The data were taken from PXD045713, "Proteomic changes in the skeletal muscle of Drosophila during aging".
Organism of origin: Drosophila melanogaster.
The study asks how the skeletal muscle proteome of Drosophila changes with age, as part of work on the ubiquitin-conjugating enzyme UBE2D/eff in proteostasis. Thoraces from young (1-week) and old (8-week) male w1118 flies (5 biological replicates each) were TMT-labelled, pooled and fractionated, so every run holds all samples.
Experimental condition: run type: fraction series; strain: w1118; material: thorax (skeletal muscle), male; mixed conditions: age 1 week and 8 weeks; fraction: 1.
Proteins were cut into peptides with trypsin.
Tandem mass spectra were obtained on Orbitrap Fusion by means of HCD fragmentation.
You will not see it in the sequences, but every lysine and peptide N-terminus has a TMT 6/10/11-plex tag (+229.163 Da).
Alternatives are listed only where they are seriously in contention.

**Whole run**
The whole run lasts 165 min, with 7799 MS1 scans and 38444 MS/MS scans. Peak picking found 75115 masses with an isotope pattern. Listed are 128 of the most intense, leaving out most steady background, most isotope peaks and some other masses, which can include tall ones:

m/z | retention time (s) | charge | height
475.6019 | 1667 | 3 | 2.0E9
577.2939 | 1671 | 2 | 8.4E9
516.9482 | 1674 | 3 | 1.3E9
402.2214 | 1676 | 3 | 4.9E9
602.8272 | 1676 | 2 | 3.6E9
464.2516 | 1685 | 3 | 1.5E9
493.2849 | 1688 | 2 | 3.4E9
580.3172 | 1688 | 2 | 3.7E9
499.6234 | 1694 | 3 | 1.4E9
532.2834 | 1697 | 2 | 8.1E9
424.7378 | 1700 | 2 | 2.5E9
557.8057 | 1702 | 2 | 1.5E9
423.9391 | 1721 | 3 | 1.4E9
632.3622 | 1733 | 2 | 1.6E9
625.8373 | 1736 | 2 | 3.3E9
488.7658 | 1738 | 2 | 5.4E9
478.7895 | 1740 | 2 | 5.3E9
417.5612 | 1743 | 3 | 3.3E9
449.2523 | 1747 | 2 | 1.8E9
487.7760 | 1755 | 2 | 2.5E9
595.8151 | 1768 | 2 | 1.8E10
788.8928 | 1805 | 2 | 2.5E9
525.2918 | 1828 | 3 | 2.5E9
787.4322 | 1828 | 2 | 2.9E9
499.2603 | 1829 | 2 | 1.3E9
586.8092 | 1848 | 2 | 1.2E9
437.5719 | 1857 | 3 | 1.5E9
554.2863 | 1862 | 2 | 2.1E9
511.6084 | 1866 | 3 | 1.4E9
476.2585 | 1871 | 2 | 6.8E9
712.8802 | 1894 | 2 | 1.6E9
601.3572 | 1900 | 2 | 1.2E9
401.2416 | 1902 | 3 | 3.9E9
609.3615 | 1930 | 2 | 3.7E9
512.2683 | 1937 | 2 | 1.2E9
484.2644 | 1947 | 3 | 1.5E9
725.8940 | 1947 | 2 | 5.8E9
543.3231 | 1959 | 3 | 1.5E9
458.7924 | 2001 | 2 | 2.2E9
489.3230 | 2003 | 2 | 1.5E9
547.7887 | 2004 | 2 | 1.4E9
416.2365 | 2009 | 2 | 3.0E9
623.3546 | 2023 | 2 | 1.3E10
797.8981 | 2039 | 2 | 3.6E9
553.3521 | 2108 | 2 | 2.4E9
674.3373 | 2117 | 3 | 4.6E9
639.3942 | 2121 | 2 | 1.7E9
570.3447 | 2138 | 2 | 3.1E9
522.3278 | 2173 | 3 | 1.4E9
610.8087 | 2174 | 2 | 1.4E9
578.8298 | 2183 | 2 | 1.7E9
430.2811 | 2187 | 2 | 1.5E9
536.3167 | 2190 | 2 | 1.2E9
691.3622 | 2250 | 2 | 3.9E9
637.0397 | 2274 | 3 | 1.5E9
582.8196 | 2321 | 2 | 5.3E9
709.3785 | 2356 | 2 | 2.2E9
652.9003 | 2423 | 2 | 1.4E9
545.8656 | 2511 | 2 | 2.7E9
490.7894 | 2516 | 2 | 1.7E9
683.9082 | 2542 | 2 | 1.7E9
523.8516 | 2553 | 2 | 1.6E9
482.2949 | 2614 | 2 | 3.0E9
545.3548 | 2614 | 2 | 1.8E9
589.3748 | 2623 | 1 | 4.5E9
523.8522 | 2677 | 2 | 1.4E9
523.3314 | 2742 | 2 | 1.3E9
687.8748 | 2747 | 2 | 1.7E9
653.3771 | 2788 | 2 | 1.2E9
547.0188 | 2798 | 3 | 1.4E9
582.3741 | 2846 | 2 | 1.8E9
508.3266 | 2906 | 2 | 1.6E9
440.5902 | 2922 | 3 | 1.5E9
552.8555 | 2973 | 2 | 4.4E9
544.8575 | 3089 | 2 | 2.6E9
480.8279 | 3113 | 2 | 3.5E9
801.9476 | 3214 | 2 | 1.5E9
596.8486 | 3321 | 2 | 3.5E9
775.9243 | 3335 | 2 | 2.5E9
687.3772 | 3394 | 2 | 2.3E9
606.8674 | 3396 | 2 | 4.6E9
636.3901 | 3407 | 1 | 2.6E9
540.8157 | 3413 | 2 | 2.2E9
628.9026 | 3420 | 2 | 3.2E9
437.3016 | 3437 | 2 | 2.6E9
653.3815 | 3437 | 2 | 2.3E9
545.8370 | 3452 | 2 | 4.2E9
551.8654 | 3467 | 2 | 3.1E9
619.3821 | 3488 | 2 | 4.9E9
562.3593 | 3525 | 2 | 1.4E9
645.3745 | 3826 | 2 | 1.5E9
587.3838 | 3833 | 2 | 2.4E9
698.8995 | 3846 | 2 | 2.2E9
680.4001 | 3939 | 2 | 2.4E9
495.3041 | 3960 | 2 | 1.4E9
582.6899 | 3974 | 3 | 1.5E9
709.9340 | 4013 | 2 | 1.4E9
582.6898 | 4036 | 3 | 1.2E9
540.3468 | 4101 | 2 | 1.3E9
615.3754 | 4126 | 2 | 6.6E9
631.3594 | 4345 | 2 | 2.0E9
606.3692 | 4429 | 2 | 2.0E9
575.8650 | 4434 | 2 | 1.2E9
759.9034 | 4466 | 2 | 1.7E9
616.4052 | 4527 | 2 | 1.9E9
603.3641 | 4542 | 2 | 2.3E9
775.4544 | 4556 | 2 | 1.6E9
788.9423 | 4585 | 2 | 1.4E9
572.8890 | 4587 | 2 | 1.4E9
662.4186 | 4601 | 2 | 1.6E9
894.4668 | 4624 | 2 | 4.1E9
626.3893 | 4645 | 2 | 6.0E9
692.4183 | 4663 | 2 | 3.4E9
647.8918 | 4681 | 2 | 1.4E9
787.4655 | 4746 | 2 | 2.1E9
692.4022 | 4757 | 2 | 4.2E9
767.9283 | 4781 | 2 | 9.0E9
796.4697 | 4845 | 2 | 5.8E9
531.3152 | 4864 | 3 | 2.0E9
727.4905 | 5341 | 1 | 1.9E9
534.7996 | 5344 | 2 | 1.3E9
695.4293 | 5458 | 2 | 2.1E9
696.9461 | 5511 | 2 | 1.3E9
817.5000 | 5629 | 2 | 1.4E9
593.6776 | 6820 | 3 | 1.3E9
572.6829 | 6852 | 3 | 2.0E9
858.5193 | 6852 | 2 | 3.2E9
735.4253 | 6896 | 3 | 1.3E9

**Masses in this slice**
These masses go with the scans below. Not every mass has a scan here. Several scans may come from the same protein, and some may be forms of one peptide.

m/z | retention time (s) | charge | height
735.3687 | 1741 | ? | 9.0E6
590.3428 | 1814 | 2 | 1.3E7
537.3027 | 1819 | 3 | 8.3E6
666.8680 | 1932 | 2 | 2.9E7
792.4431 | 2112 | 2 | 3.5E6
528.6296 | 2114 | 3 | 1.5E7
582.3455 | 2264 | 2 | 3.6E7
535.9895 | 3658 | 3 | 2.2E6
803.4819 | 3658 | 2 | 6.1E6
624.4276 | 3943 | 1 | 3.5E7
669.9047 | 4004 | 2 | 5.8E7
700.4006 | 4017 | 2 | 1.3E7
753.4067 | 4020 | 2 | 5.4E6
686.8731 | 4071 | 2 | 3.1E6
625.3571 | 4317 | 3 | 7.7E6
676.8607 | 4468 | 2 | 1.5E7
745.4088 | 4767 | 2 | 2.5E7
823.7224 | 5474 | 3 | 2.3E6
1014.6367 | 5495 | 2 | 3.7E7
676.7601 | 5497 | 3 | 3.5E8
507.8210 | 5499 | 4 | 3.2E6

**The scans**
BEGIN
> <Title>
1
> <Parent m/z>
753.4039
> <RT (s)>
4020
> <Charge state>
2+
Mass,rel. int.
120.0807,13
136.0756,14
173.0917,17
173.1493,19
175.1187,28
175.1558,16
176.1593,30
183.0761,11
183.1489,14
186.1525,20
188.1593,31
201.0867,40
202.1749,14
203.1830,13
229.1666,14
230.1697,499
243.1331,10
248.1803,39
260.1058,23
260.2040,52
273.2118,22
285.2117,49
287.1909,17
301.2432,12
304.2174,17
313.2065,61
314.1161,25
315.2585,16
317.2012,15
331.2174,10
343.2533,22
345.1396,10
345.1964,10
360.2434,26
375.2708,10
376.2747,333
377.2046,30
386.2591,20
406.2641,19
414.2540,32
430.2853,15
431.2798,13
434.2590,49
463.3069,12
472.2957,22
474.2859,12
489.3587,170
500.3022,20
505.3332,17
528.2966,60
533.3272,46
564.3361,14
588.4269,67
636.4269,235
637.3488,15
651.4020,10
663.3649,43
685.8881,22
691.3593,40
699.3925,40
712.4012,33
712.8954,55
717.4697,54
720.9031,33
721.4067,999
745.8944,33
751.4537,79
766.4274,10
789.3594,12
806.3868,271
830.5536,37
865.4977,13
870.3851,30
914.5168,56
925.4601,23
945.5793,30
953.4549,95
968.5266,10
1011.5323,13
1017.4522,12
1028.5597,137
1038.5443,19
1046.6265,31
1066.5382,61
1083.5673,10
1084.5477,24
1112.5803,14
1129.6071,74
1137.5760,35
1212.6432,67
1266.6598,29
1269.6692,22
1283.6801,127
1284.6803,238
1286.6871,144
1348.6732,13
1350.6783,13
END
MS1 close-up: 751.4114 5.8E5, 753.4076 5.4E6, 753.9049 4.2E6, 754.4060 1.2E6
Best match: M(+15.99)TNYDFLK (confidence 99%)
Interpreted peaks: 376.2747 is y1 +K; 489.3587 is y2 +L; 636.4269 is y3 +F; 751.4537 is y4 +D; 914.5168 is y5 +Y; 1028.5597 is y6 +N; 1129.6071 is y7 +T; 377.2046 is b1 +M(+15.99); 870.3851 is b5; 1017.4522 is b6 +F; 1011.5323 is y6-NH3; 1112.5803 is y7-NH3; 414.2540 is b2-CH4SO; 528.2966 is b3-CH4SO; 691.3593 is b4-CH4SO; 806.3868 is b5-CH4SO; 953.4549 is b6-CH4SO; 1066.5382 is b7-CH4SO; 721.4067 is precursor-CH4SO++; 120.0807 is F immonium; 136.0756 is Y immonium; 230.1697 is intact tag

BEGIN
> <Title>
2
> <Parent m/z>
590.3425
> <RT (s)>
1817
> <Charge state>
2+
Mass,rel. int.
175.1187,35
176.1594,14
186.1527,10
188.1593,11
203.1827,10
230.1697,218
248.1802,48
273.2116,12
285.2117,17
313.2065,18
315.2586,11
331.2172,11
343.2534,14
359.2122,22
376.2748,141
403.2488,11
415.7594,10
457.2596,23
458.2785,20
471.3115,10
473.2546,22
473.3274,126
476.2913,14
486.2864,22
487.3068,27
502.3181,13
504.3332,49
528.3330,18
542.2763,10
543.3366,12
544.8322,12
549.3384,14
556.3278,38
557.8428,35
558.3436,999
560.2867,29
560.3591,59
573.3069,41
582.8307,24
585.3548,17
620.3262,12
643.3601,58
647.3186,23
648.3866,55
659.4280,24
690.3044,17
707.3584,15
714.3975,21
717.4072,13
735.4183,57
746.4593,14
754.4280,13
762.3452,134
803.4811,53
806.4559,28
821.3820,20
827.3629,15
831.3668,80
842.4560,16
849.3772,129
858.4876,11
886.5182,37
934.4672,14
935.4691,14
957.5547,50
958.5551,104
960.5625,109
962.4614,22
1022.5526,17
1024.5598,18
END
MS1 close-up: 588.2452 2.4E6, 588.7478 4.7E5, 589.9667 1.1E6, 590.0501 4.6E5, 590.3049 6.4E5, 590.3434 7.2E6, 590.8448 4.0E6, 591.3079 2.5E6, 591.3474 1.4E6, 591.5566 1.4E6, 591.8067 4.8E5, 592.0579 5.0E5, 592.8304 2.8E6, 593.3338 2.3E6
Best match: M(+15.99)GSVSPK (confidence 90%)
Interpreted peaks: 376.2748 is y1 +K; 473.3274 is y2 +P; 560.3591 is y3 +S; 659.4280 is y4 +V; 746.4593 is y5 +S; 803.4811 is y6 +G; 620.3262 is b4; 707.3584 is b5 +S; 543.3366 is y3-NH3; 457.2596 is b3-CH4SO; 556.3278 is b4-CH4SO; 643.3601 is b5-CH4SO; 558.3436 is precursor-CH4SO++; 230.1697 is intact tag

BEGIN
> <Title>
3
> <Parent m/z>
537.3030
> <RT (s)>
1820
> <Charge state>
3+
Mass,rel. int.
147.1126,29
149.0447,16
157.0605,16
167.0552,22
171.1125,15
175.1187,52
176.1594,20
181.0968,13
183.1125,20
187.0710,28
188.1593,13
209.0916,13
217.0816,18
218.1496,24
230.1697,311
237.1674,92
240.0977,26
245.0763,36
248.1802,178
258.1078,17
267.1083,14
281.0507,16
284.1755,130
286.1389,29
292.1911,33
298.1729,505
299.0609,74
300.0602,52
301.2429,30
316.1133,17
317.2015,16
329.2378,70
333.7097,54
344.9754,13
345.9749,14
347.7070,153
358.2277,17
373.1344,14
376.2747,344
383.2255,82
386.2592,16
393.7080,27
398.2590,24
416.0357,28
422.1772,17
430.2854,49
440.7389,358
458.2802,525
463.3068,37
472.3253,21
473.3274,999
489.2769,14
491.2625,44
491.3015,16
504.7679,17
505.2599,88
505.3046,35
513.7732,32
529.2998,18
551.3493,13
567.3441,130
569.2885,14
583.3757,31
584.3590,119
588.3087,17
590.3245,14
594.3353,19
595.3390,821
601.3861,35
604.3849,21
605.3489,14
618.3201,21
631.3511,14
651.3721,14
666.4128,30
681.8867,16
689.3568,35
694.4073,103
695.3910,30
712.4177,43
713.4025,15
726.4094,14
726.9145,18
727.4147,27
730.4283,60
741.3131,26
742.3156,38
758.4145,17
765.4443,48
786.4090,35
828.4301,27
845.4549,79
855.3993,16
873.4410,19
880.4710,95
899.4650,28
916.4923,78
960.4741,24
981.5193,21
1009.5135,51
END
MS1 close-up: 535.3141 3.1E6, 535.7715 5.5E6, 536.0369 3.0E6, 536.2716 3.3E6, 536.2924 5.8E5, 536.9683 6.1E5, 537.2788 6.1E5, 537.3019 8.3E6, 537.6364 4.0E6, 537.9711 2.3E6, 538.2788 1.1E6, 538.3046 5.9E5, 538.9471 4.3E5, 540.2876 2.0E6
Best match: VEHVADEQPK (confidence 99%)
Interpreted peaks: 376.2747 is y1 +K; 473.3274 is y2 +P; 237.1674 is y2++; 601.3861 is y3 +Q; 730.4283 is y4 +E; 845.4549 is y5 +D; 916.4923 is y6 +A; 329.2378 is b1 +V; 458.2802 is b2 +E; 595.3390 is b3 +H; 298.1729 is b3++; 694.4073 is b4 +V; 347.7070 is b4++; 765.4443 is b5 +A; 383.2255 is b5++; 880.4710 is b6 +D; 440.7389 is b6++; 1009.5135 is b7 +E; 505.2599 is b7++; 569.2885 is b8++ +Q; 583.3757 is y3-H2O; 584.3590 is y3-NH3; 712.4177 is y4-H2O; 713.4025 is y4-NH3; 828.4301 is y5-NH3; 899.4650 is y6-NH3; 301.2429 is a1; 430.2854 is a2; 567.3441 is a3; 666.4128 is a4; 981.5193 is a7; 171.1125 is int. VA; 187.0710 is int. AD; 217.0816 is int. DE-CO; 240.0977 is int. EQ-H2O; 245.0763 is int. DE; 258.1078 is int. EQ; 267.1083 is int. EH; 286.1389 is int. VAD; 316.1133 is int. ADE; 373.1344 is int. DEQ; 230.1697 is intact tag

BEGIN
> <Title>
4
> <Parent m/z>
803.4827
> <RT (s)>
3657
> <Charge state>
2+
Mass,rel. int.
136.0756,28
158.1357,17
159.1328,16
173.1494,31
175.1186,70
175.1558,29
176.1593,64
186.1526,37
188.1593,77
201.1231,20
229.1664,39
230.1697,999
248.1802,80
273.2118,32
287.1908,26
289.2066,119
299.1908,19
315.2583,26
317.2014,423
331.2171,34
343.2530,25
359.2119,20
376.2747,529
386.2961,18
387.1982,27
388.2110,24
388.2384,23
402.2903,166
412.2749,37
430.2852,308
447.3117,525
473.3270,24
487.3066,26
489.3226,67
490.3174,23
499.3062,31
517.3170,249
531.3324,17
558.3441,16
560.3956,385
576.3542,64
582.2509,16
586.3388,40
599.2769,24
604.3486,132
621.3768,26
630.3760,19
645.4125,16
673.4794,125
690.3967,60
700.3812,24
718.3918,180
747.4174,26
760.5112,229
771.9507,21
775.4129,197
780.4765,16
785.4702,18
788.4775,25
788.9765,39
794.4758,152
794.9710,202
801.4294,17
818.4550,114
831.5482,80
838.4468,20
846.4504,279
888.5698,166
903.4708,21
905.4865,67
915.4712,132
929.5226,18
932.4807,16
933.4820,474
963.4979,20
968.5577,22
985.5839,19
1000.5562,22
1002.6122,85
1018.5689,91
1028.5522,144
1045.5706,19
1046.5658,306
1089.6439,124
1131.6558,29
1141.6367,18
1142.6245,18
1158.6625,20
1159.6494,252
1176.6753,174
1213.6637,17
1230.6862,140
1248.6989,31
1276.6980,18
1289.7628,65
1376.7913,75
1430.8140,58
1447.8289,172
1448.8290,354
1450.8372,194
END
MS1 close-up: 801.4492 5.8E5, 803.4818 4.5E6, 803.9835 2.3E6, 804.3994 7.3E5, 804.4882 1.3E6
Best match: SLSSNGASIIAK (confidence 99%)
Interpreted peaks: 376.2747 is y1 +K; 447.3117 is y2 +A; 560.3956 is y3 +I; 673.4794 is y4 +I; 760.5112 is y5 +S; 831.5482 is y6 +A; 888.5698 is y7 +G; 1002.6122 is y8 +N; 1089.6439 is y9 +S; 1176.6753 is y10 +S; 1289.7628 is y11 +L; 317.2014 is b1 +S; 430.2852 is b2 +L; 517.3170 is b3 +S; 604.3486 is b4 +S; 718.3918 is b5 +N; 775.4129 is b6 +G; 846.4504 is b7 +A; 933.4820 is b8 +S; 1046.5658 is b9 +I; 1159.6494 is b10 +I; 1230.6862 is b11 +A; 985.5839 is y8-NH3; 1158.6625 is y10-H2O; 412.2749 is b2-H2O; 499.3062 is b3-H2O; 586.3388 is b4-H2O; 700.3812 is b5-H2O; 915.4712 is b8-H2O; 1028.5522 is b9-H2O; 1141.6367 is b10-H2O; 1142.6245 is b10-NH3; 1213.6637 is b11-NH3; 289.2066 is a1; 402.2903 is a2; 489.3226 is a3; 576.3542 is a4; 690.3967 is a5; 747.4174 is a6; 818.4550 is a7; 905.4865 is a8; 1018.5689 is a9; 1131.6558 is a10; 794.4758 is precursor-H2O++; 794.9710 is precursor-NH3++; 201.1231 is int. LS; 230.1697 is intact tag
Likely also present: TVTIGNGGVYIQR (2+, m/z 803.95): 175.1186 is y1; 531.3324 is b3; 929.5226 is b8; 963.4979 is y9; 1276.6980 is y12

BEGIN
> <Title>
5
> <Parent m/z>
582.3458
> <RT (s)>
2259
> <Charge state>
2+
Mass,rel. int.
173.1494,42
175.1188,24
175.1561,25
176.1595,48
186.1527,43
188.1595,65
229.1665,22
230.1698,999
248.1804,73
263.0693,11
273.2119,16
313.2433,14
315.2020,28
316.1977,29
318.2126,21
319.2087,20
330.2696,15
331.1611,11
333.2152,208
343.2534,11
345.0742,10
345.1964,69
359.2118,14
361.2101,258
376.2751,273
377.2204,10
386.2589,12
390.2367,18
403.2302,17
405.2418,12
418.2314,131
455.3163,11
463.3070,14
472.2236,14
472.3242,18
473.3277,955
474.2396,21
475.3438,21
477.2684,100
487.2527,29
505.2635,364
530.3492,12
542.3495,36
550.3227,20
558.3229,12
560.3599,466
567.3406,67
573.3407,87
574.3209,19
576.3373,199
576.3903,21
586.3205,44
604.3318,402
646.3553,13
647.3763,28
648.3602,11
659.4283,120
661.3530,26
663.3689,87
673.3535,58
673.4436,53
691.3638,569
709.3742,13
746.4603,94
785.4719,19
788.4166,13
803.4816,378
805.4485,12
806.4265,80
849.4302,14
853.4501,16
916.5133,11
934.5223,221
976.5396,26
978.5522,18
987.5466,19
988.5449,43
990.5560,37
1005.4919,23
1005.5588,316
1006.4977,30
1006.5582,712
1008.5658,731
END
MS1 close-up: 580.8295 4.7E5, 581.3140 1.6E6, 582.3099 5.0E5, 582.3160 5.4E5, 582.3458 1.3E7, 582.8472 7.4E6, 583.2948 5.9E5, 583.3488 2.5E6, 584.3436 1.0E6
Against scan 2, this peptide measures about 15.99 Da lighter. Shared peaks include that scan's y1, y2, y3, y4, y5 and y6. Moved by the same mass: that scan's b4 to 604.3318, b5 to 691.3638.
Best match: MGSVSPK (confidence 99%)
Interpreted peaks: 376.2751 is y1 +K; 473.3277 is y2 +P; 560.3599 is y3 +S; 659.4283 is y4 +V; 746.4603 is y5 +S; 803.4816 is y6 +G; 361.2101 is b1 +M; 418.2314 is b2 +G; 505.2635 is b3 +S; 604.3318 is b4 +V; 691.3638 is b5 +S; 788.4166 is b6 +P; 455.3163 is y2-H2O; 542.3495 is y3-H2O; 785.4719 is y6-H2O; 487.2527 is b3-H2O; 586.3205 is b4-H2O; 673.3535 is b5-H2O; 333.2152 is a1; 390.2367 is a2; 477.2684 is a3; 576.3373 is a4; 663.3689 is a5; 573.3407 is precursor-H2O++; 331.1611 is int. GSVS; 230.1698 is intact tag

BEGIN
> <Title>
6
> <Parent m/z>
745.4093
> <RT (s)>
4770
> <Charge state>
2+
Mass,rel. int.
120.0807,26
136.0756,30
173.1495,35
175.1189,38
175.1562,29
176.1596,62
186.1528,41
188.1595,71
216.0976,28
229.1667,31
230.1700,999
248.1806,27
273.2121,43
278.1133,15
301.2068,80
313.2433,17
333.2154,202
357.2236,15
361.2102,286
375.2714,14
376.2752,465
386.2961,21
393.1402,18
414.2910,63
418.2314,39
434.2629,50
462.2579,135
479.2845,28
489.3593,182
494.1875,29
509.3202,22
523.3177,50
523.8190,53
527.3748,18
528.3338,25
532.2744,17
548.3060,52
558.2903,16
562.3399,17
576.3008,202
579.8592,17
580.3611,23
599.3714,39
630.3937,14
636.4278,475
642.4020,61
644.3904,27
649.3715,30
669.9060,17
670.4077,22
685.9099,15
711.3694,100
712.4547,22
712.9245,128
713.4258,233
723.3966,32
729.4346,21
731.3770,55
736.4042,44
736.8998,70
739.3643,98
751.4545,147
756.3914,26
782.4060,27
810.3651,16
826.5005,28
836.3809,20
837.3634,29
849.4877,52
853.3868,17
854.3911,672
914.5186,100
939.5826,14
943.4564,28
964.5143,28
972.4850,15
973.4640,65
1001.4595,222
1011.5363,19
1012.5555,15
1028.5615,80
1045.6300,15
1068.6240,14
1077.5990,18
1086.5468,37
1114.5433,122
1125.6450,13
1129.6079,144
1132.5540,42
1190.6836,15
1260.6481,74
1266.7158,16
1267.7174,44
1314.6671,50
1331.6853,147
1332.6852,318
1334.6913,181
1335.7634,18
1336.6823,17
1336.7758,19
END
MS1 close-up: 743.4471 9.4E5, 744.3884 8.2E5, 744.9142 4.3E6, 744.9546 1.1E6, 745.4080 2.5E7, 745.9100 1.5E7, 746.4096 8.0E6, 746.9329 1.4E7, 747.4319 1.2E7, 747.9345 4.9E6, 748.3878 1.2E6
Compared with scan 1, the neutral mass is about 15.99 Da lighter. Recurring here: scan 1's y1, y2, y3, y4, y5, y6 and y7. Shifted by that mass: that scan's b1 to 361.2102, b5 to 854.3911, b6 to 1001.4595.
Best match: MTNYDFLK (confidence 99%)
Interpreted peaks: 376.2752 is y1 +K; 489.3593 is y2 +L; 636.4278 is y3 +F; 751.4545 is y4 +D; 914.5186 is y5 +Y; 1028.5615 is y6 +N; 1129.6079 is y7 +T; 361.2102 is b1 +M; 462.2579 is b2 +T; 576.3008 is b3 +N; 739.3643 is b4 +Y; 854.3911 is b5 +D; 1001.4595 is b6 +F; 1114.5433 is b7 +L; 1011.5363 is y6-NH3; 558.2903 is b3-H2O; 836.3809 is b5-H2O; 837.3634 is b5-NH3; 333.2154 is a1; 434.2629 is a2; 548.3060 is a3; 711.3694 is a4; 973.4640 is a6; 1086.5468 is a7; 736.4042 is precursor-H2O++; 736.8998 is precursor-NH3++; 216.0976 is int. TN; 278.1133 is int. NY; 393.1402 is int. NYD; 494.1875 is int. TNYD; 120.0807 is F immonium; 136.0756 is Y immonium; 230.1700 is intact tag

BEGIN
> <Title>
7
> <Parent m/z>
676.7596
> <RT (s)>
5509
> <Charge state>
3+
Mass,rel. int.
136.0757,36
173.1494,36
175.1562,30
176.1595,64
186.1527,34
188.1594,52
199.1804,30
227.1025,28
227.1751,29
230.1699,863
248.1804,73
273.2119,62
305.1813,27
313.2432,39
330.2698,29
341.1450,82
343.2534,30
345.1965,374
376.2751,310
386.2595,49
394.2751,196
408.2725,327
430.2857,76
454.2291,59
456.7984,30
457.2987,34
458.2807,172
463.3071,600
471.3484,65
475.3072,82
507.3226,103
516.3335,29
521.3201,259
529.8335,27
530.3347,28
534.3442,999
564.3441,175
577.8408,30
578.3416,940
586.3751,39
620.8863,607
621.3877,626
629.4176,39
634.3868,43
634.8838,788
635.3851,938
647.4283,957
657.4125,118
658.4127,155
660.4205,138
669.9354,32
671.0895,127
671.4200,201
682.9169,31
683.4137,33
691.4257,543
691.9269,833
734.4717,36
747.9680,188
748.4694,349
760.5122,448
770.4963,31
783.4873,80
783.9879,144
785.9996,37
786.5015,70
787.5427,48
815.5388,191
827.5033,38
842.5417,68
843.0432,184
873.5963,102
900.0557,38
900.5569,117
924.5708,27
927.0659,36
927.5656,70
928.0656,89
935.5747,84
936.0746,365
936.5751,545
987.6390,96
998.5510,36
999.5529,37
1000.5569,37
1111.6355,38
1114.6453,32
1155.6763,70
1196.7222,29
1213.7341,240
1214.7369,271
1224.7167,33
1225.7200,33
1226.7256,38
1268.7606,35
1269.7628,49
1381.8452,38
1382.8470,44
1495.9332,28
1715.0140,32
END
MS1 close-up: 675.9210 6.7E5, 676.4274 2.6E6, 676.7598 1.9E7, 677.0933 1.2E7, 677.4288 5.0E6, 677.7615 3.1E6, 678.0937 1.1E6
Best match: DLKPENLLLASK (confidence 99%)
Interpreted peaks: 376.2751 is y1 +K; 463.3071 is y2 +S; 534.3442 is y3 +A; 647.4283 is y4 +L; 760.5122 is y5 +L; 873.5963 is y6 +L; 987.6390 is y7 +N; 1213.7341 is y9 +PE; 785.9996 is y10++ +K; 842.5417 is y11++ +L; 345.1965 is b1 +D; 458.2807 is b2 +L; 815.5388 is b3 +K; 408.2725 is b3++; 456.7984 is b4++ +P; 521.3201 is b5++ +E; 1155.6763 is b6 +N; 578.3416 is b6++; 1268.7606 is b7 +L; 634.8838 is b7++; 1381.8452 is b8 +L; 691.4257 is b8++; 747.9680 is b9++ +L; 783.4873 is b10++ +A; 516.3335 is y3-H2O; 629.4176 is y4-H2O; 682.9169 is b8-NH3++; 430.2857 is a2; 787.5427 is a3; 671.0895 is precursor-NH3+++; 199.1804 is int. LL-CO; 227.1025 is int. PE; 227.1751 is int. LL; 341.1450 is int. PEN; 454.2291 is int. PENL; 471.3484 is int. LK; 230.1699 is intact tag; 457.2987 is b4++ 13C; 635.3851 is b7++ 13C; 671.4200 is precursor-NH3+++ 13C; 683.4137 is b8-NH3++ 13C; 691.9269 is b8++ 13C; 783.9879 is b10++ 13C; 786.5015 is y10++ 13C; 1214.7369 is y9 13C; 1269.7628 is b7 13C; 1382.8470 is b8 13C

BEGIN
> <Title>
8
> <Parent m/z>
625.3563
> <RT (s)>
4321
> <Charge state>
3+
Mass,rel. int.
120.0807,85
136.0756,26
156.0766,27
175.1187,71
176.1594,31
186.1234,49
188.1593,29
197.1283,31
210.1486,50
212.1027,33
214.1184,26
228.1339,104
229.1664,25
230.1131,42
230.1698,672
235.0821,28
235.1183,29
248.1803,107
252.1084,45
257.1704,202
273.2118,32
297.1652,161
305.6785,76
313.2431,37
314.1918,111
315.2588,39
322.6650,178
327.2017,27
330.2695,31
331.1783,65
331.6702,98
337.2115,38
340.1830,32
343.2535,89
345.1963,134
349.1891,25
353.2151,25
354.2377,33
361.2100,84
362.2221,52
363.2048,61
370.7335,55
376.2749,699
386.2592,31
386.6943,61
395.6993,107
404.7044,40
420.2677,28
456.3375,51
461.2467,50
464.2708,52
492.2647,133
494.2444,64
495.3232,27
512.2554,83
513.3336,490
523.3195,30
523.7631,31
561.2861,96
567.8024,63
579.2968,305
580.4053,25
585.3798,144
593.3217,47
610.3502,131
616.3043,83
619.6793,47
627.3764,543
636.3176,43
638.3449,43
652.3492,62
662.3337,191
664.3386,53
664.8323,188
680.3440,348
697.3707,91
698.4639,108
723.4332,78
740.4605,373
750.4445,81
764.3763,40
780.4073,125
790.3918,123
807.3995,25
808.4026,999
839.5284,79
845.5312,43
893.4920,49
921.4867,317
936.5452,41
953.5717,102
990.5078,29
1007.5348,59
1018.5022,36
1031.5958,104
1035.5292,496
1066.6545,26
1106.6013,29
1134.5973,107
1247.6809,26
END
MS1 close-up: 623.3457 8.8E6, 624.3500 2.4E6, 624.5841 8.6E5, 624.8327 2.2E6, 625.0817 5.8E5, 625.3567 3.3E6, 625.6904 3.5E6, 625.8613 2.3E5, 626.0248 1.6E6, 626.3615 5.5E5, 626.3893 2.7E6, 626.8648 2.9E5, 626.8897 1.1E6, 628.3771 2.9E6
Best match: DFSTQLNVLNHK (confidence 99%)
Interpreted peaks: 376.2749 is y1 +K; 513.3336 is y2 +H; 257.1704 is y2++; 627.3764 is y3 +N; 314.1918 is y3++; 740.4605 is y4 +L; 370.7335 is y4++; 839.5284 is y5 +V; 420.2677 is y5++; 953.5717 is y6 +N; 1066.6545 is y7 +L; 345.1963 is b1 +D; 492.2647 is b2 +F; 579.2968 is b3 +S; 680.3440 is b4 +T; 808.4026 is b5 +Q; 921.4867 is b6 +L; 1035.5292 is b7 +N; 1134.5973 is b8 +V; 1247.6809 is b9 +L; 495.3232 is y2-H2O; 610.3502 is y3-NH3; 305.6785 is y3-NH3++; 723.4332 is y4-NH3; 362.2221 is y4-NH3++; 936.5452 is y6-NH3; 561.2861 is b3-H2O; 662.3337 is b4-H2O; 790.3918 is b5-H2O; 1018.5022 is b7-NH3; 464.2708 is a2; 652.3492 is a4; 780.4073 is a5; 893.4920 is a6; 1007.5348 is a7; 1106.6013 is a8; 619.6793 is precursor-NH3+++; 186.1234 is int. NV-CO; 212.1027 is int. TQ-H2O; 214.1184 is int. NV; 228.1339 is int. LN; 230.1131 is int. TQ; 252.1084 is int. NH; 327.2017 is int. LNV; 120.0807 is F immonium; 230.1698 is intact tag

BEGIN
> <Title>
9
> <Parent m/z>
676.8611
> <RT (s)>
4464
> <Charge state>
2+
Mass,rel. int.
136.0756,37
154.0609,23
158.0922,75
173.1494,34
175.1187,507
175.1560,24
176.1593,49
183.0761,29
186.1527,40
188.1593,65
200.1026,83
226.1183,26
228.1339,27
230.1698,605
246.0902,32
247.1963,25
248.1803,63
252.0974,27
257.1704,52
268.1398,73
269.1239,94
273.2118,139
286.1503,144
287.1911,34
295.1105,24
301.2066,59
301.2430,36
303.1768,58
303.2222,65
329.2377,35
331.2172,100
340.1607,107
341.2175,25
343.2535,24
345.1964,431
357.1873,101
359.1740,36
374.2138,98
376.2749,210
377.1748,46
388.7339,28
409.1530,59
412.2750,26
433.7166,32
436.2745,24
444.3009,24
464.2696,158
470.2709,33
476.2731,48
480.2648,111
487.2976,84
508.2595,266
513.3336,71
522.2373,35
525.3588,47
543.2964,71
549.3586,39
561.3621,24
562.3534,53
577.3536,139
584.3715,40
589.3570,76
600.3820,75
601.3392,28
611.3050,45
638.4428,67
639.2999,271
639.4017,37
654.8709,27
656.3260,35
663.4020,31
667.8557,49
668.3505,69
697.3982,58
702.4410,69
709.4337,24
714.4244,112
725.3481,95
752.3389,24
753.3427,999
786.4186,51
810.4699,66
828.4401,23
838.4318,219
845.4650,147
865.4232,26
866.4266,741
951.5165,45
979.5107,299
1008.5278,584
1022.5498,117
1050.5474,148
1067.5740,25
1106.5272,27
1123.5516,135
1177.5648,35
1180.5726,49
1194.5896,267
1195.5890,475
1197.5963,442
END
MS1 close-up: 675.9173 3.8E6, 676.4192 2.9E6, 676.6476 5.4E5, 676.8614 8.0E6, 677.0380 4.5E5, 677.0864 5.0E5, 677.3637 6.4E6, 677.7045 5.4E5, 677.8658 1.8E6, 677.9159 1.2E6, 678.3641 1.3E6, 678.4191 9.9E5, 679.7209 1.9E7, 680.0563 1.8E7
Best match: DYMNLLAQR (confidence 99%)
Interpreted peaks: 175.1187 is y1 +R; 303.1768 is y2 +Q; 374.2138 is y3 +A; 487.2976 is y4 +L; 600.3820 is y5 +L; 714.4244 is y6 +N; 845.4650 is y7 +M; 1008.5278 is y8 +Y; 345.1964 is b1 +D; 508.2595 is b2 +Y; 639.2999 is b3 +M; 753.3427 is b4 +N; 866.4266 is b5 +L; 979.5107 is b6 +L; 1050.5474 is b7 +A; 158.0922 is y1-NH3; 286.1503 is y2-NH3; 357.1873 is y3-NH3; 470.2709 is y4-NH3; 697.3982 is y6-NH3; 828.4401 is y7-NH3; 480.2648 is a2; 611.3050 is a3; 725.3481 is a4; 838.4318 is a5; 951.5165 is a6; 1022.5498 is a7; 667.8557 is precursor-H2O++; 668.3505 is precursor-NH3++; 200.1026 is int. AQ; 228.1339 is int. NL; 246.0902 is int. MN; 295.1105 is int. YM; 341.2175 is int. NLL; 359.1740 is int. MNL; 409.1530 is int. YMN; 522.2373 is int. YMNL; 136.0756 is Y immonium; 230.1698 is intact tag

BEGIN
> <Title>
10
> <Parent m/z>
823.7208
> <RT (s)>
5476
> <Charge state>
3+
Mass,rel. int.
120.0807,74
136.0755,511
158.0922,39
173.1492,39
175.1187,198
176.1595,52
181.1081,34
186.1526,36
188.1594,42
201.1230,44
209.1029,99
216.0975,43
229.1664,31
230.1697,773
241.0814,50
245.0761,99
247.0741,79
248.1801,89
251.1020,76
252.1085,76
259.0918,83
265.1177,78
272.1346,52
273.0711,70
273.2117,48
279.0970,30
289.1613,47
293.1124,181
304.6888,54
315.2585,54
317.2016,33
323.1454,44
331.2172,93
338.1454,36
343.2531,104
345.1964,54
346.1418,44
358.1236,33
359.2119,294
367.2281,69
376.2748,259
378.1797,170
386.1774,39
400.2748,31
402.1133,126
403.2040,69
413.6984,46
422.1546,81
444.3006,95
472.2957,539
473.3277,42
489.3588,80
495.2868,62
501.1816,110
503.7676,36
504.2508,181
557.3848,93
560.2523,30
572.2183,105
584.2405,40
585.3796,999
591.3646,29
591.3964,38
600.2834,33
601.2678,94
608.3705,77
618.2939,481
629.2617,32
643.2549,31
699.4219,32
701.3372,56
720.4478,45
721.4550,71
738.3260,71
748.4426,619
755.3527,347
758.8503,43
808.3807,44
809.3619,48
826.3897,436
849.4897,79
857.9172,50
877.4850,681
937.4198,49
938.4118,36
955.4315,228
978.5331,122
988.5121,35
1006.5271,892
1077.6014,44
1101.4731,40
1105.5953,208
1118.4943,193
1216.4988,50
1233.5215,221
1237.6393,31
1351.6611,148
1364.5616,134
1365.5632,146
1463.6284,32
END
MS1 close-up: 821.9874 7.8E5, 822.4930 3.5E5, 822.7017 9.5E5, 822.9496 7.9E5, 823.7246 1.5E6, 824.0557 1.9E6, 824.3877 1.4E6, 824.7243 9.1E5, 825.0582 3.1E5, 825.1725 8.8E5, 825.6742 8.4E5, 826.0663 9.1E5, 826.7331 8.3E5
Best match: ELIYEEVMDYEAHNTNNR (confidence 99%)
Interpreted peaks: 175.1187 is y1 +R; 289.1613 is y2 +N; 403.2040 is y3 +N; 504.2508 is y4 +T; 618.2939 is y5 +N; 755.3527 is y6 +H; 378.1797 is y6++; 826.3897 is y7 +A; 413.6984 is y7++; 955.4315 is y8 +E; 1118.4943 is y9 +Y; 1233.5215 is y10 +D; 1364.5616 is y11 +M; 1463.6284 is y12 +V; 359.2119 is b1 +E; 472.2957 is b2 +L; 585.3796 is b3 +I; 748.4426 is b4 +Y; 877.4850 is b5 +E; 1006.5271 is b6 +E; 1105.5953 is b7 +V; 1351.6611 is b9 +MD; 158.0922 is y1-NH3; 272.1346 is y2-NH3; 386.1774 is y3-NH3; 600.2834 is y5-H2O; 601.2678 is y5-NH3; 738.3260 is y6-NH3; 808.3807 is y7-H2O; 809.3619 is y7-NH3; 937.4198 is y8-H2O; 938.4118 is y8-NH3; 1101.4731 is y9-NH3; 1216.4988 is y10-NH3; 988.5121 is b6-H2O; 331.2172 is a1; 444.3006 is a2; 557.3848 is a3; 720.4478 is a4; 849.4897 is a5; 978.5331 is a6; 1077.6014 is a7; 181.1081 is int. AH-CO; 209.1029 is int. AH; 216.0975 is int. NT; 241.0814 is int. EE-H2O; 247.0741 is int. MD; 251.1020 is int. DY-CO; 252.1085 is int. HN; 259.0918 is int. EE; 265.1177 is int. YE-CO; 279.0970 is int. DY; 293.1124 is int. YE; 323.1454 is int. AHN; 338.1454 is int. EAH; 346.1418 is int. VMD; 422.1546 is int. YEE; 136.0755 is Y immonium; 230.1697 is intact tag; 1365.5632 is y11 13C

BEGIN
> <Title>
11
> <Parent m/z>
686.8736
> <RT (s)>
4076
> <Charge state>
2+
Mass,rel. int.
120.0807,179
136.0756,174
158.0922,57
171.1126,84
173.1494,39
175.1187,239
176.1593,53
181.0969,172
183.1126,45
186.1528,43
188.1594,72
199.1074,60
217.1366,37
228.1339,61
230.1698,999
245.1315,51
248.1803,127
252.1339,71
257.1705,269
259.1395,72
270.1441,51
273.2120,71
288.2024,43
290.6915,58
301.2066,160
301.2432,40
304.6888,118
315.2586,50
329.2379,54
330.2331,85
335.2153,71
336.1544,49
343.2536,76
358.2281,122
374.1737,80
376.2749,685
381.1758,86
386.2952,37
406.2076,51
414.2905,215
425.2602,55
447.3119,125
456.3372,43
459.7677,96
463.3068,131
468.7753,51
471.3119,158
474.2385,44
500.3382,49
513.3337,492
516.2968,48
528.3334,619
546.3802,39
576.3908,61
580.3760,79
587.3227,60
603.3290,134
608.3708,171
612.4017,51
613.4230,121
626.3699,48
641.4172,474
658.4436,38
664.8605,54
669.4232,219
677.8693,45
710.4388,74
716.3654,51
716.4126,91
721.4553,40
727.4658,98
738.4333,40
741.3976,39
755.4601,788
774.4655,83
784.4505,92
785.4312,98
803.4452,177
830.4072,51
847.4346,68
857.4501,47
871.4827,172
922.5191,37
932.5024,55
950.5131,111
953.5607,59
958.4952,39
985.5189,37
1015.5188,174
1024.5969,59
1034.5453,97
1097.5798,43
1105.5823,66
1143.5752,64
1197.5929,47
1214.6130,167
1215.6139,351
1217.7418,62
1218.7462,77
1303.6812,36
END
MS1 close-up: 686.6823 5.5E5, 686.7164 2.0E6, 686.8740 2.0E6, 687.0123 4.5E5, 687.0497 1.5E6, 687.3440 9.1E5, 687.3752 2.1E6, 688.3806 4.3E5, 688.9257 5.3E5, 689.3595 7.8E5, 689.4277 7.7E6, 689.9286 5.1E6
Best match: QGTSISFFTR (confidence 99%)
Interpreted peaks: 175.1187 is y1 +R; 857.4501 is y7; 958.4952 is y8 +T; 1015.5188 is y9 +G; 358.2281 is b1 +Q; 516.2968 is b3 +GT; 603.3290 is b4 +S; 716.4126 is b5 +I; 803.4452 is b6 +S; 950.5131 is b7 +F; 1097.5798 is b8 +F; 158.0922 is y1-NH3; 259.1395 is y2-NH3; 406.2076 is y3-NH3; 785.4312 is b6-H2O; 932.5024 is b7-H2O; 330.2331 is a1; 922.5191 is a7; 677.8693 is precursor-H2O++; 120.0807 is F immonium; 230.1698 is intact tag

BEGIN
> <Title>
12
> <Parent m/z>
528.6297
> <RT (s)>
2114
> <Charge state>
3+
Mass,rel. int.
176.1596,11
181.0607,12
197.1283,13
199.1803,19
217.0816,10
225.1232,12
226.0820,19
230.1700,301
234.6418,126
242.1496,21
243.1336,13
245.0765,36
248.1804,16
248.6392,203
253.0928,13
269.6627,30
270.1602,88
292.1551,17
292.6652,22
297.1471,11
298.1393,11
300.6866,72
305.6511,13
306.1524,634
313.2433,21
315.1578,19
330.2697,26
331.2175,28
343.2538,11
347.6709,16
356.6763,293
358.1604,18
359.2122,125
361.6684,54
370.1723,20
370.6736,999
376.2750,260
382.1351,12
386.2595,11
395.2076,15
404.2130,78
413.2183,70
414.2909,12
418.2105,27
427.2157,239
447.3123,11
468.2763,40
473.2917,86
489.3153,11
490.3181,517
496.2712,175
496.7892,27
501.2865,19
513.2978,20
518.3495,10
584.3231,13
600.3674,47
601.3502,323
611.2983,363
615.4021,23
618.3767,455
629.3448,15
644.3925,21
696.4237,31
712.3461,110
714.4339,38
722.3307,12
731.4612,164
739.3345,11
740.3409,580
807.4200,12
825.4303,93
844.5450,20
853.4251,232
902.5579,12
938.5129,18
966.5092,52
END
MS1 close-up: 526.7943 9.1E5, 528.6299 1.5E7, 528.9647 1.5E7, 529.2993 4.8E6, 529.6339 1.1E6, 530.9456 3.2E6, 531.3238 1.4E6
Best match: EHDELLQNK (confidence 99%)
Interpreted peaks: 376.2750 is y1 +K; 490.3181 is y2 +N; 618.3767 is y3 +Q; 731.4612 is y4 +L; 844.5450 is y5 +L; 359.2122 is b1 +E; 496.2712 is b2 +H; 248.6392 is b2++; 611.2983 is b3 +D; 306.1524 is b3++; 740.3409 is b4 +E; 370.6736 is b4++; 853.4251 is b5 +L; 427.2157 is b5++; 966.5092 is b6 +L; 473.2917 is y2-NH3; 600.3674 is y3-H2O; 601.3502 is y3-NH3; 714.4339 is y4-NH3; 297.1471 is b3-H2O++; 722.3307 is b4-H2O; 361.6684 is b4-H2O++; 418.2105 is b5-H2O++; 331.2175 is a1; 468.2763 is a2; 712.3461 is a4; 825.4303 is a5; 938.5129 is a6; 217.0816 is int. DE-CO; 225.1232 is int. EL-H2O; 242.1496 is int. LQ; 243.1336 is int. EL; 245.0765 is int. DE; 253.0928 is int. HD; 358.1604 is int. DEL; 382.1351 is int. HDE; 230.1700 is intact tag

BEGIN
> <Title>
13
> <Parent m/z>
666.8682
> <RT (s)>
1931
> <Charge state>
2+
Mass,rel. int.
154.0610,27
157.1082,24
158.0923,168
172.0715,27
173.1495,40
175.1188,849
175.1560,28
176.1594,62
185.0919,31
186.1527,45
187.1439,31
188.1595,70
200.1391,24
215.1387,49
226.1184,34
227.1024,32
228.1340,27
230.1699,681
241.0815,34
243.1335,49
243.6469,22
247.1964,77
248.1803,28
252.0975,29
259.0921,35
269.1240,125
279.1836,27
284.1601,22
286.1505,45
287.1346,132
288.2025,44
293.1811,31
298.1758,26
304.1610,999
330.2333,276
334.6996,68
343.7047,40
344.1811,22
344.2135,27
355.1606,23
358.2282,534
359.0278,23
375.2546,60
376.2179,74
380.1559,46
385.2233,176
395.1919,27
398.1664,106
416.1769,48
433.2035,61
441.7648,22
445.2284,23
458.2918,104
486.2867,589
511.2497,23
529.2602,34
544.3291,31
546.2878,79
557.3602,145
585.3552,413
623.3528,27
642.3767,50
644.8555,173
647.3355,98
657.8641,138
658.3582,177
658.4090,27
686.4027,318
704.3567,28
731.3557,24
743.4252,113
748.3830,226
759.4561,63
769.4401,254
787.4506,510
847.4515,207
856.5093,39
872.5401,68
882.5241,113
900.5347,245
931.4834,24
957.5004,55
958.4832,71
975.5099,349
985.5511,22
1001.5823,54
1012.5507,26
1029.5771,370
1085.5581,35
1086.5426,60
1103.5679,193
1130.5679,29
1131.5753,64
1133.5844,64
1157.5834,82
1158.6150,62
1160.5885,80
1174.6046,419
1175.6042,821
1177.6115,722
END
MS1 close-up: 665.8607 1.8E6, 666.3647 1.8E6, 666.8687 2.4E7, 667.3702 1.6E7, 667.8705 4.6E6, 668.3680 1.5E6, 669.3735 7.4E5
Best match: QQVTTLEER (confidence 99%)
Interpreted peaks: 175.1188 is y1 +R; 304.1610 is y2 +E; 433.2035 is y3 +E; 546.2878 is y4 +L; 647.3355 is y5 +T; 748.3830 is y6 +T; 847.4515 is y7 +V; 975.5099 is y8 +Q; 358.2282 is b1 +Q; 486.2867 is b2 +Q; 585.3552 is b3 +V; 686.4027 is b4 +T; 787.4506 is b5 +T; 900.5347 is b6 +L; 1029.5771 is b7 +E; 1158.6150 is b8 +E; 157.1082 is y1-H2O; 158.0923 is y1-NH3; 286.1505 is y2-H2O; 287.1346 is y2-NH3; 416.1769 is y3-NH3; 529.2602 is y4-NH3; 731.3557 is y6-NH3; 957.5004 is y8-H2O; 958.4832 is y8-NH3; 769.4401 is b5-H2O; 882.5241 is b6-H2O; 1012.5507 is b7-NH3; 330.2333 is a1; 458.2918 is a2; 557.3602 is a3; 658.4090 is a4; 759.4561 is a5; 872.5401 is a6; 1001.5823 is a7; 657.8641 is precursor-H2O++; 658.3582 is precursor-NH3++; 187.1439 is int. TL-CO; 200.1391 is int. QV-CO; 215.1387 is int. TL; 228.1340 is int. QV; 241.0815 is int. EE-H2O; 243.1335 is int. LE; 259.0921 is int. EE; 344.1811 is int. TLE; 445.2284 is int. TTLE; 230.1699 is intact tag

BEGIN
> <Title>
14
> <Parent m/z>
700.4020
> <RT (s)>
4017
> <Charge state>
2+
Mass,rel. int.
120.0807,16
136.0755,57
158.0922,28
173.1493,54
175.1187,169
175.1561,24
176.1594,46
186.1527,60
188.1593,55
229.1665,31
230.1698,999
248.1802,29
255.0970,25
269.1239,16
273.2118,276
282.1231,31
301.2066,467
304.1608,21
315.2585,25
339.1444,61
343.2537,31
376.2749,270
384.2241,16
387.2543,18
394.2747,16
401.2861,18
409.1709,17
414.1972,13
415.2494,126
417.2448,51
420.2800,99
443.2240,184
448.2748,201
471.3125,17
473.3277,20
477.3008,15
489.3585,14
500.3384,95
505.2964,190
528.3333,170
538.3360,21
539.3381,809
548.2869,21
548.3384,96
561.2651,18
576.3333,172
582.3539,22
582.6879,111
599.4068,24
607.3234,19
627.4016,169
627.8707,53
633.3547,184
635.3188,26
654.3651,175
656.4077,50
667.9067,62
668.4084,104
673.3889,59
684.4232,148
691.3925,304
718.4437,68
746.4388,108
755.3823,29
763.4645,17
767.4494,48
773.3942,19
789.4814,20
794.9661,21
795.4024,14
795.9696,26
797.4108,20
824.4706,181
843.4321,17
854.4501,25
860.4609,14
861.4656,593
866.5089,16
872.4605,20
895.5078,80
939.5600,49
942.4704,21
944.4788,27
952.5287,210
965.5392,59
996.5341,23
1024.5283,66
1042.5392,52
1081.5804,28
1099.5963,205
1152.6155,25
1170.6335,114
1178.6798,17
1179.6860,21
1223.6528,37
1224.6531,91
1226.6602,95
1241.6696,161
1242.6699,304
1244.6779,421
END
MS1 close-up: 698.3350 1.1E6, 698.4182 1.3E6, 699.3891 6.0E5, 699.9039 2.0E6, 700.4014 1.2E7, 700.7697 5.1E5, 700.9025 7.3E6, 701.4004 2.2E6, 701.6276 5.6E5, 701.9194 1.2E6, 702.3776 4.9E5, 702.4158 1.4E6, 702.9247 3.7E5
Best match: AFGAGLDYK (confidence 99%)
Interpreted peaks: 376.2749 is y1 +K; 539.3381 is y2 +Y; 654.3651 is y3 +D; 767.4494 is y4 +L; 384.2241 is y4++; 824.4706 is y5 +G; 895.5078 is y6 +A; 952.5287 is y7 +G; 1099.5963 is y8 +F; 301.2066 is b1 +A; 448.2748 is b2 +F; 505.2964 is b3 +G; 576.3333 is b4 +A; 633.3547 is b5 +G; 746.4388 is b6 +L; 861.4656 is b7 +D; 1024.5283 is b8 +Y; 1081.5804 is y8-H2O; 273.2118 is a1; 420.2800 is a2; 477.3008 is a3; 548.3384 is a4; 718.4437 is a6; 996.5341 is a8; 691.3925 is precursor-H2O++; 120.0807 is F immonium; 136.0755 is Y immonium; 230.1698 is intact tag

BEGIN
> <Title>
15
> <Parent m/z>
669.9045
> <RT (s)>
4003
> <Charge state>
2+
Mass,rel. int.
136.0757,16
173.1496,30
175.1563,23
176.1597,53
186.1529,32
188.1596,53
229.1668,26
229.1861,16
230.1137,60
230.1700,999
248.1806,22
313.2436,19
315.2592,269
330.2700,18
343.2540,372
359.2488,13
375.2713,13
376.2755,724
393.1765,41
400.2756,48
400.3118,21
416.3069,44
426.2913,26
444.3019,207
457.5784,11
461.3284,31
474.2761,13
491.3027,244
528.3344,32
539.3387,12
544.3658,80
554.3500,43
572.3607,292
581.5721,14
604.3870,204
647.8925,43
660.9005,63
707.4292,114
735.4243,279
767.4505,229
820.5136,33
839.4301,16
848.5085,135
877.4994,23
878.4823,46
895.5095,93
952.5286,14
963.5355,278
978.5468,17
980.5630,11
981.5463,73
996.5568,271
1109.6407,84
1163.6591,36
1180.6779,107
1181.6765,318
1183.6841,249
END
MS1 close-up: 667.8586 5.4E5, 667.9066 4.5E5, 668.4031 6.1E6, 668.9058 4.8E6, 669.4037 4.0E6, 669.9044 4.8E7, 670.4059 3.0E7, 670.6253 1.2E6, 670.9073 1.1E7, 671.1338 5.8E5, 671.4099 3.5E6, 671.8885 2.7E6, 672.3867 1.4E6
Best match: LTQYIDK (confidence 99%)
Interpreted peaks: 376.2755 is y1 +K; 491.3027 is y2 +D; 604.3870 is y3 +I; 767.4505 is y4 +Y; 895.5095 is y5 +Q; 996.5568 is y6 +T; 343.2540 is b1 +L; 444.3019 is b2 +T; 572.3607 is b3 +Q; 735.4243 is b4 +Y; 848.5085 is b5 +I; 963.5355 is b6 +D; 359.2488 is y1-NH3; 474.2761 is y2-NH3; 877.4994 is y5-H2O; 878.4823 is y5-NH3; 978.5468 is y6-H2O; 426.2913 is b2-H2O; 554.3500 is b3-H2O; 315.2592 is a1; 416.3069 is a2; 544.3658 is a3; 707.4292 is a4; 820.5136 is a5; 660.9005 is precursor-H2O++; 230.1137 is int. TQ; 393.1765 is int. TQY; 136.0757 is Y immonium; 230.1700 is intact tag

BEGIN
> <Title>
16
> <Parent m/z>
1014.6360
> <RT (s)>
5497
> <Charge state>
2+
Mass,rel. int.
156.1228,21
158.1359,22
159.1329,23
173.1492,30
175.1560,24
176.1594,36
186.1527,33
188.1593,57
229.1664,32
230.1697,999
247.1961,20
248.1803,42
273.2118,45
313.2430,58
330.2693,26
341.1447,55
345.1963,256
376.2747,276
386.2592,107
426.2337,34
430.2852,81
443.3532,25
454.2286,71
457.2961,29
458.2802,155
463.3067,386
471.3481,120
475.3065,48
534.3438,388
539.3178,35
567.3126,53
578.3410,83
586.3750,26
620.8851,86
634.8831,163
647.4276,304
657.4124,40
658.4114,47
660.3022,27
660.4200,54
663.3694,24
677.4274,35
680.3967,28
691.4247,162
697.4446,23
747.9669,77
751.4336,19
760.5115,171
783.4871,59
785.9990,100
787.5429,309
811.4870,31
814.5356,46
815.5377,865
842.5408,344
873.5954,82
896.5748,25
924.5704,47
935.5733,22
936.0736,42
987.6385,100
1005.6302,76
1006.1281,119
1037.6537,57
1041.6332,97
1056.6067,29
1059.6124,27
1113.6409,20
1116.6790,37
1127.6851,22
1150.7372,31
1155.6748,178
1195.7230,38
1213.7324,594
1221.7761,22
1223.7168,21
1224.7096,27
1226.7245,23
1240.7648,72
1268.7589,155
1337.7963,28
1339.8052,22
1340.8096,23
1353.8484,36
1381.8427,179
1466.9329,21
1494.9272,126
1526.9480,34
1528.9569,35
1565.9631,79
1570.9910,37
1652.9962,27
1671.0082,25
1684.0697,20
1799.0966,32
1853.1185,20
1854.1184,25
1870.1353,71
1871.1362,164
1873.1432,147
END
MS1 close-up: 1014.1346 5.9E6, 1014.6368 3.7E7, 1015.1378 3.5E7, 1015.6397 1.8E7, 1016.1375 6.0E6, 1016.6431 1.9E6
The same neutral mass as scan 7, at another charge and at about the same time. The peaks in common include scan 7's y3, y4, y5, y6, y7, y9, y10++ and y11++.
Best match: DLKPENLLLASK (confidence 99%)
Interpreted peaks: 376.2747 is y1 +K; 463.3067 is y2 +S; 534.3438 is y3 +A; 647.4276 is y4 +L; 760.5115 is y5 +L; 873.5954 is y6 +L; 987.6385 is y7 +N; 1116.6790 is y8 +E; 1213.7324 is y9 +P; 1570.9910 is y10 +K; 785.9990 is y10++; 1684.0697 is y11 +L; 842.5408 is y11++; 345.1963 is b1 +D; 458.2802 is b2 +L; 815.5377 is b3 +K; 1041.6332 is b5 +PE; 1155.6748 is b6 +N; 578.3410 is b6++; 1268.7589 is b7 +L; 634.8831 is b7++; 1381.8427 is b8 +L; 691.4247 is b8++; 1494.9272 is b9 +L; 747.9669 is b9++; 1565.9631 is b10 +A; 783.4871 is b10++; 1652.9962 is b11 +S; 1195.7230 is y9-H2O; 430.2852 is a2; 787.5429 is a3; 1127.6851 is a6; 1240.7648 is a7; 1353.8484 is a8; 1466.9329 is a9; 1005.6302 is precursor-H2O++; 1006.1281 is precursor-NH3++; 341.1447 is int. PEN; 443.3532 is int. LK-CO; 454.2286 is int. PENL; 471.3481 is int. LK; 567.3126 is int. PENLL; 680.3967 is int. PENLLL; 697.4446 is int. LKPE; 230.1697 is intact tag

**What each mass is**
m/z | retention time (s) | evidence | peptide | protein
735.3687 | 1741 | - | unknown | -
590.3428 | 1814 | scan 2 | M(+15.99)GSVSPK | Ttd14
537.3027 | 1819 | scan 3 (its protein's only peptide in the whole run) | VEHVADEQPK | Elys (rests on one peptide)
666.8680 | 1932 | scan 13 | QQVTTLEER | Mgtor
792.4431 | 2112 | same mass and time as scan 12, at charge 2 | EHDELLQNK | Mgtor
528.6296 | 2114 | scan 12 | EHDELLQNK | Mgtor
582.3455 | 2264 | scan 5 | MGSVSPK | Ttd14
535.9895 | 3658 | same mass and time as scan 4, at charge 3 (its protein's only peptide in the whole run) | SLSSNGASIIAK | GH09039p (Q9VA85) (rests on one peptide)
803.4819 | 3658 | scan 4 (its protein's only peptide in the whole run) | SLSSNGASIIAK | GH09039p (Q9VA85) (rests on one peptide)
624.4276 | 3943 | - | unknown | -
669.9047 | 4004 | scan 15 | LTQYIDK | CaMKII
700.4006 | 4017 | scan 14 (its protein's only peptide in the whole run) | AFGAGLDYK | yellow-d2 (rests on one peptide)
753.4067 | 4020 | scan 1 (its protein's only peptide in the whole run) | M(+15.99)TNYDFLK | UDP-glucuronosyltransferase (Q4V5F2) (rests on one peptide)
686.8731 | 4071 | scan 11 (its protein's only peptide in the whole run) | QGTSISFFTR | RNA helicase (Q7K4L8) (rests on one peptide)
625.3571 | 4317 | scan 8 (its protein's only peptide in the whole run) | DFSTQLNVLNHK | Vps52 (rests on one peptide)
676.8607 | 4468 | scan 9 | DYMNLLAQR | Ttd14
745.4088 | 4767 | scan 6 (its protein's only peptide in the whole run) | MTNYDFLK | UDP-glucuronosyltransferase (Q4V5F2) (rests on one peptide)
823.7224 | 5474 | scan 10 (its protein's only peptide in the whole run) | ELIYEEVMDYEAHNTNNR | bsk (rests on one peptide)
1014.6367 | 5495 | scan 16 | DLKPENLLLASK | CaMKII
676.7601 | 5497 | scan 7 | DLKPENLLLASK | CaMKII
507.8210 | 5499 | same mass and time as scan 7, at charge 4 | DLKPENLLLASK | CaMKII

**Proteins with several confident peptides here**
- Scans 2, 5 and 9: 2 peptides of TRPL translocation defect protein 14 (Ttd14, Q7K556). These scans cover residues 56-62 and 351-359 of its 475 residues.
- Scans 7, 15 and 16: 2 peptides of Calcium/calmodulin-dependent protein kinase type II alpha chain (CaMKII, Q00168). These scans cover residues 136-147 and 477-483 of its 530 residues.
- Scans 12 and 13: 2 peptides of Nucleoprotein TPR (Mgtor, A1Z8P9). These scans cover residues 450-458 and 735-743 of its 2346 residues.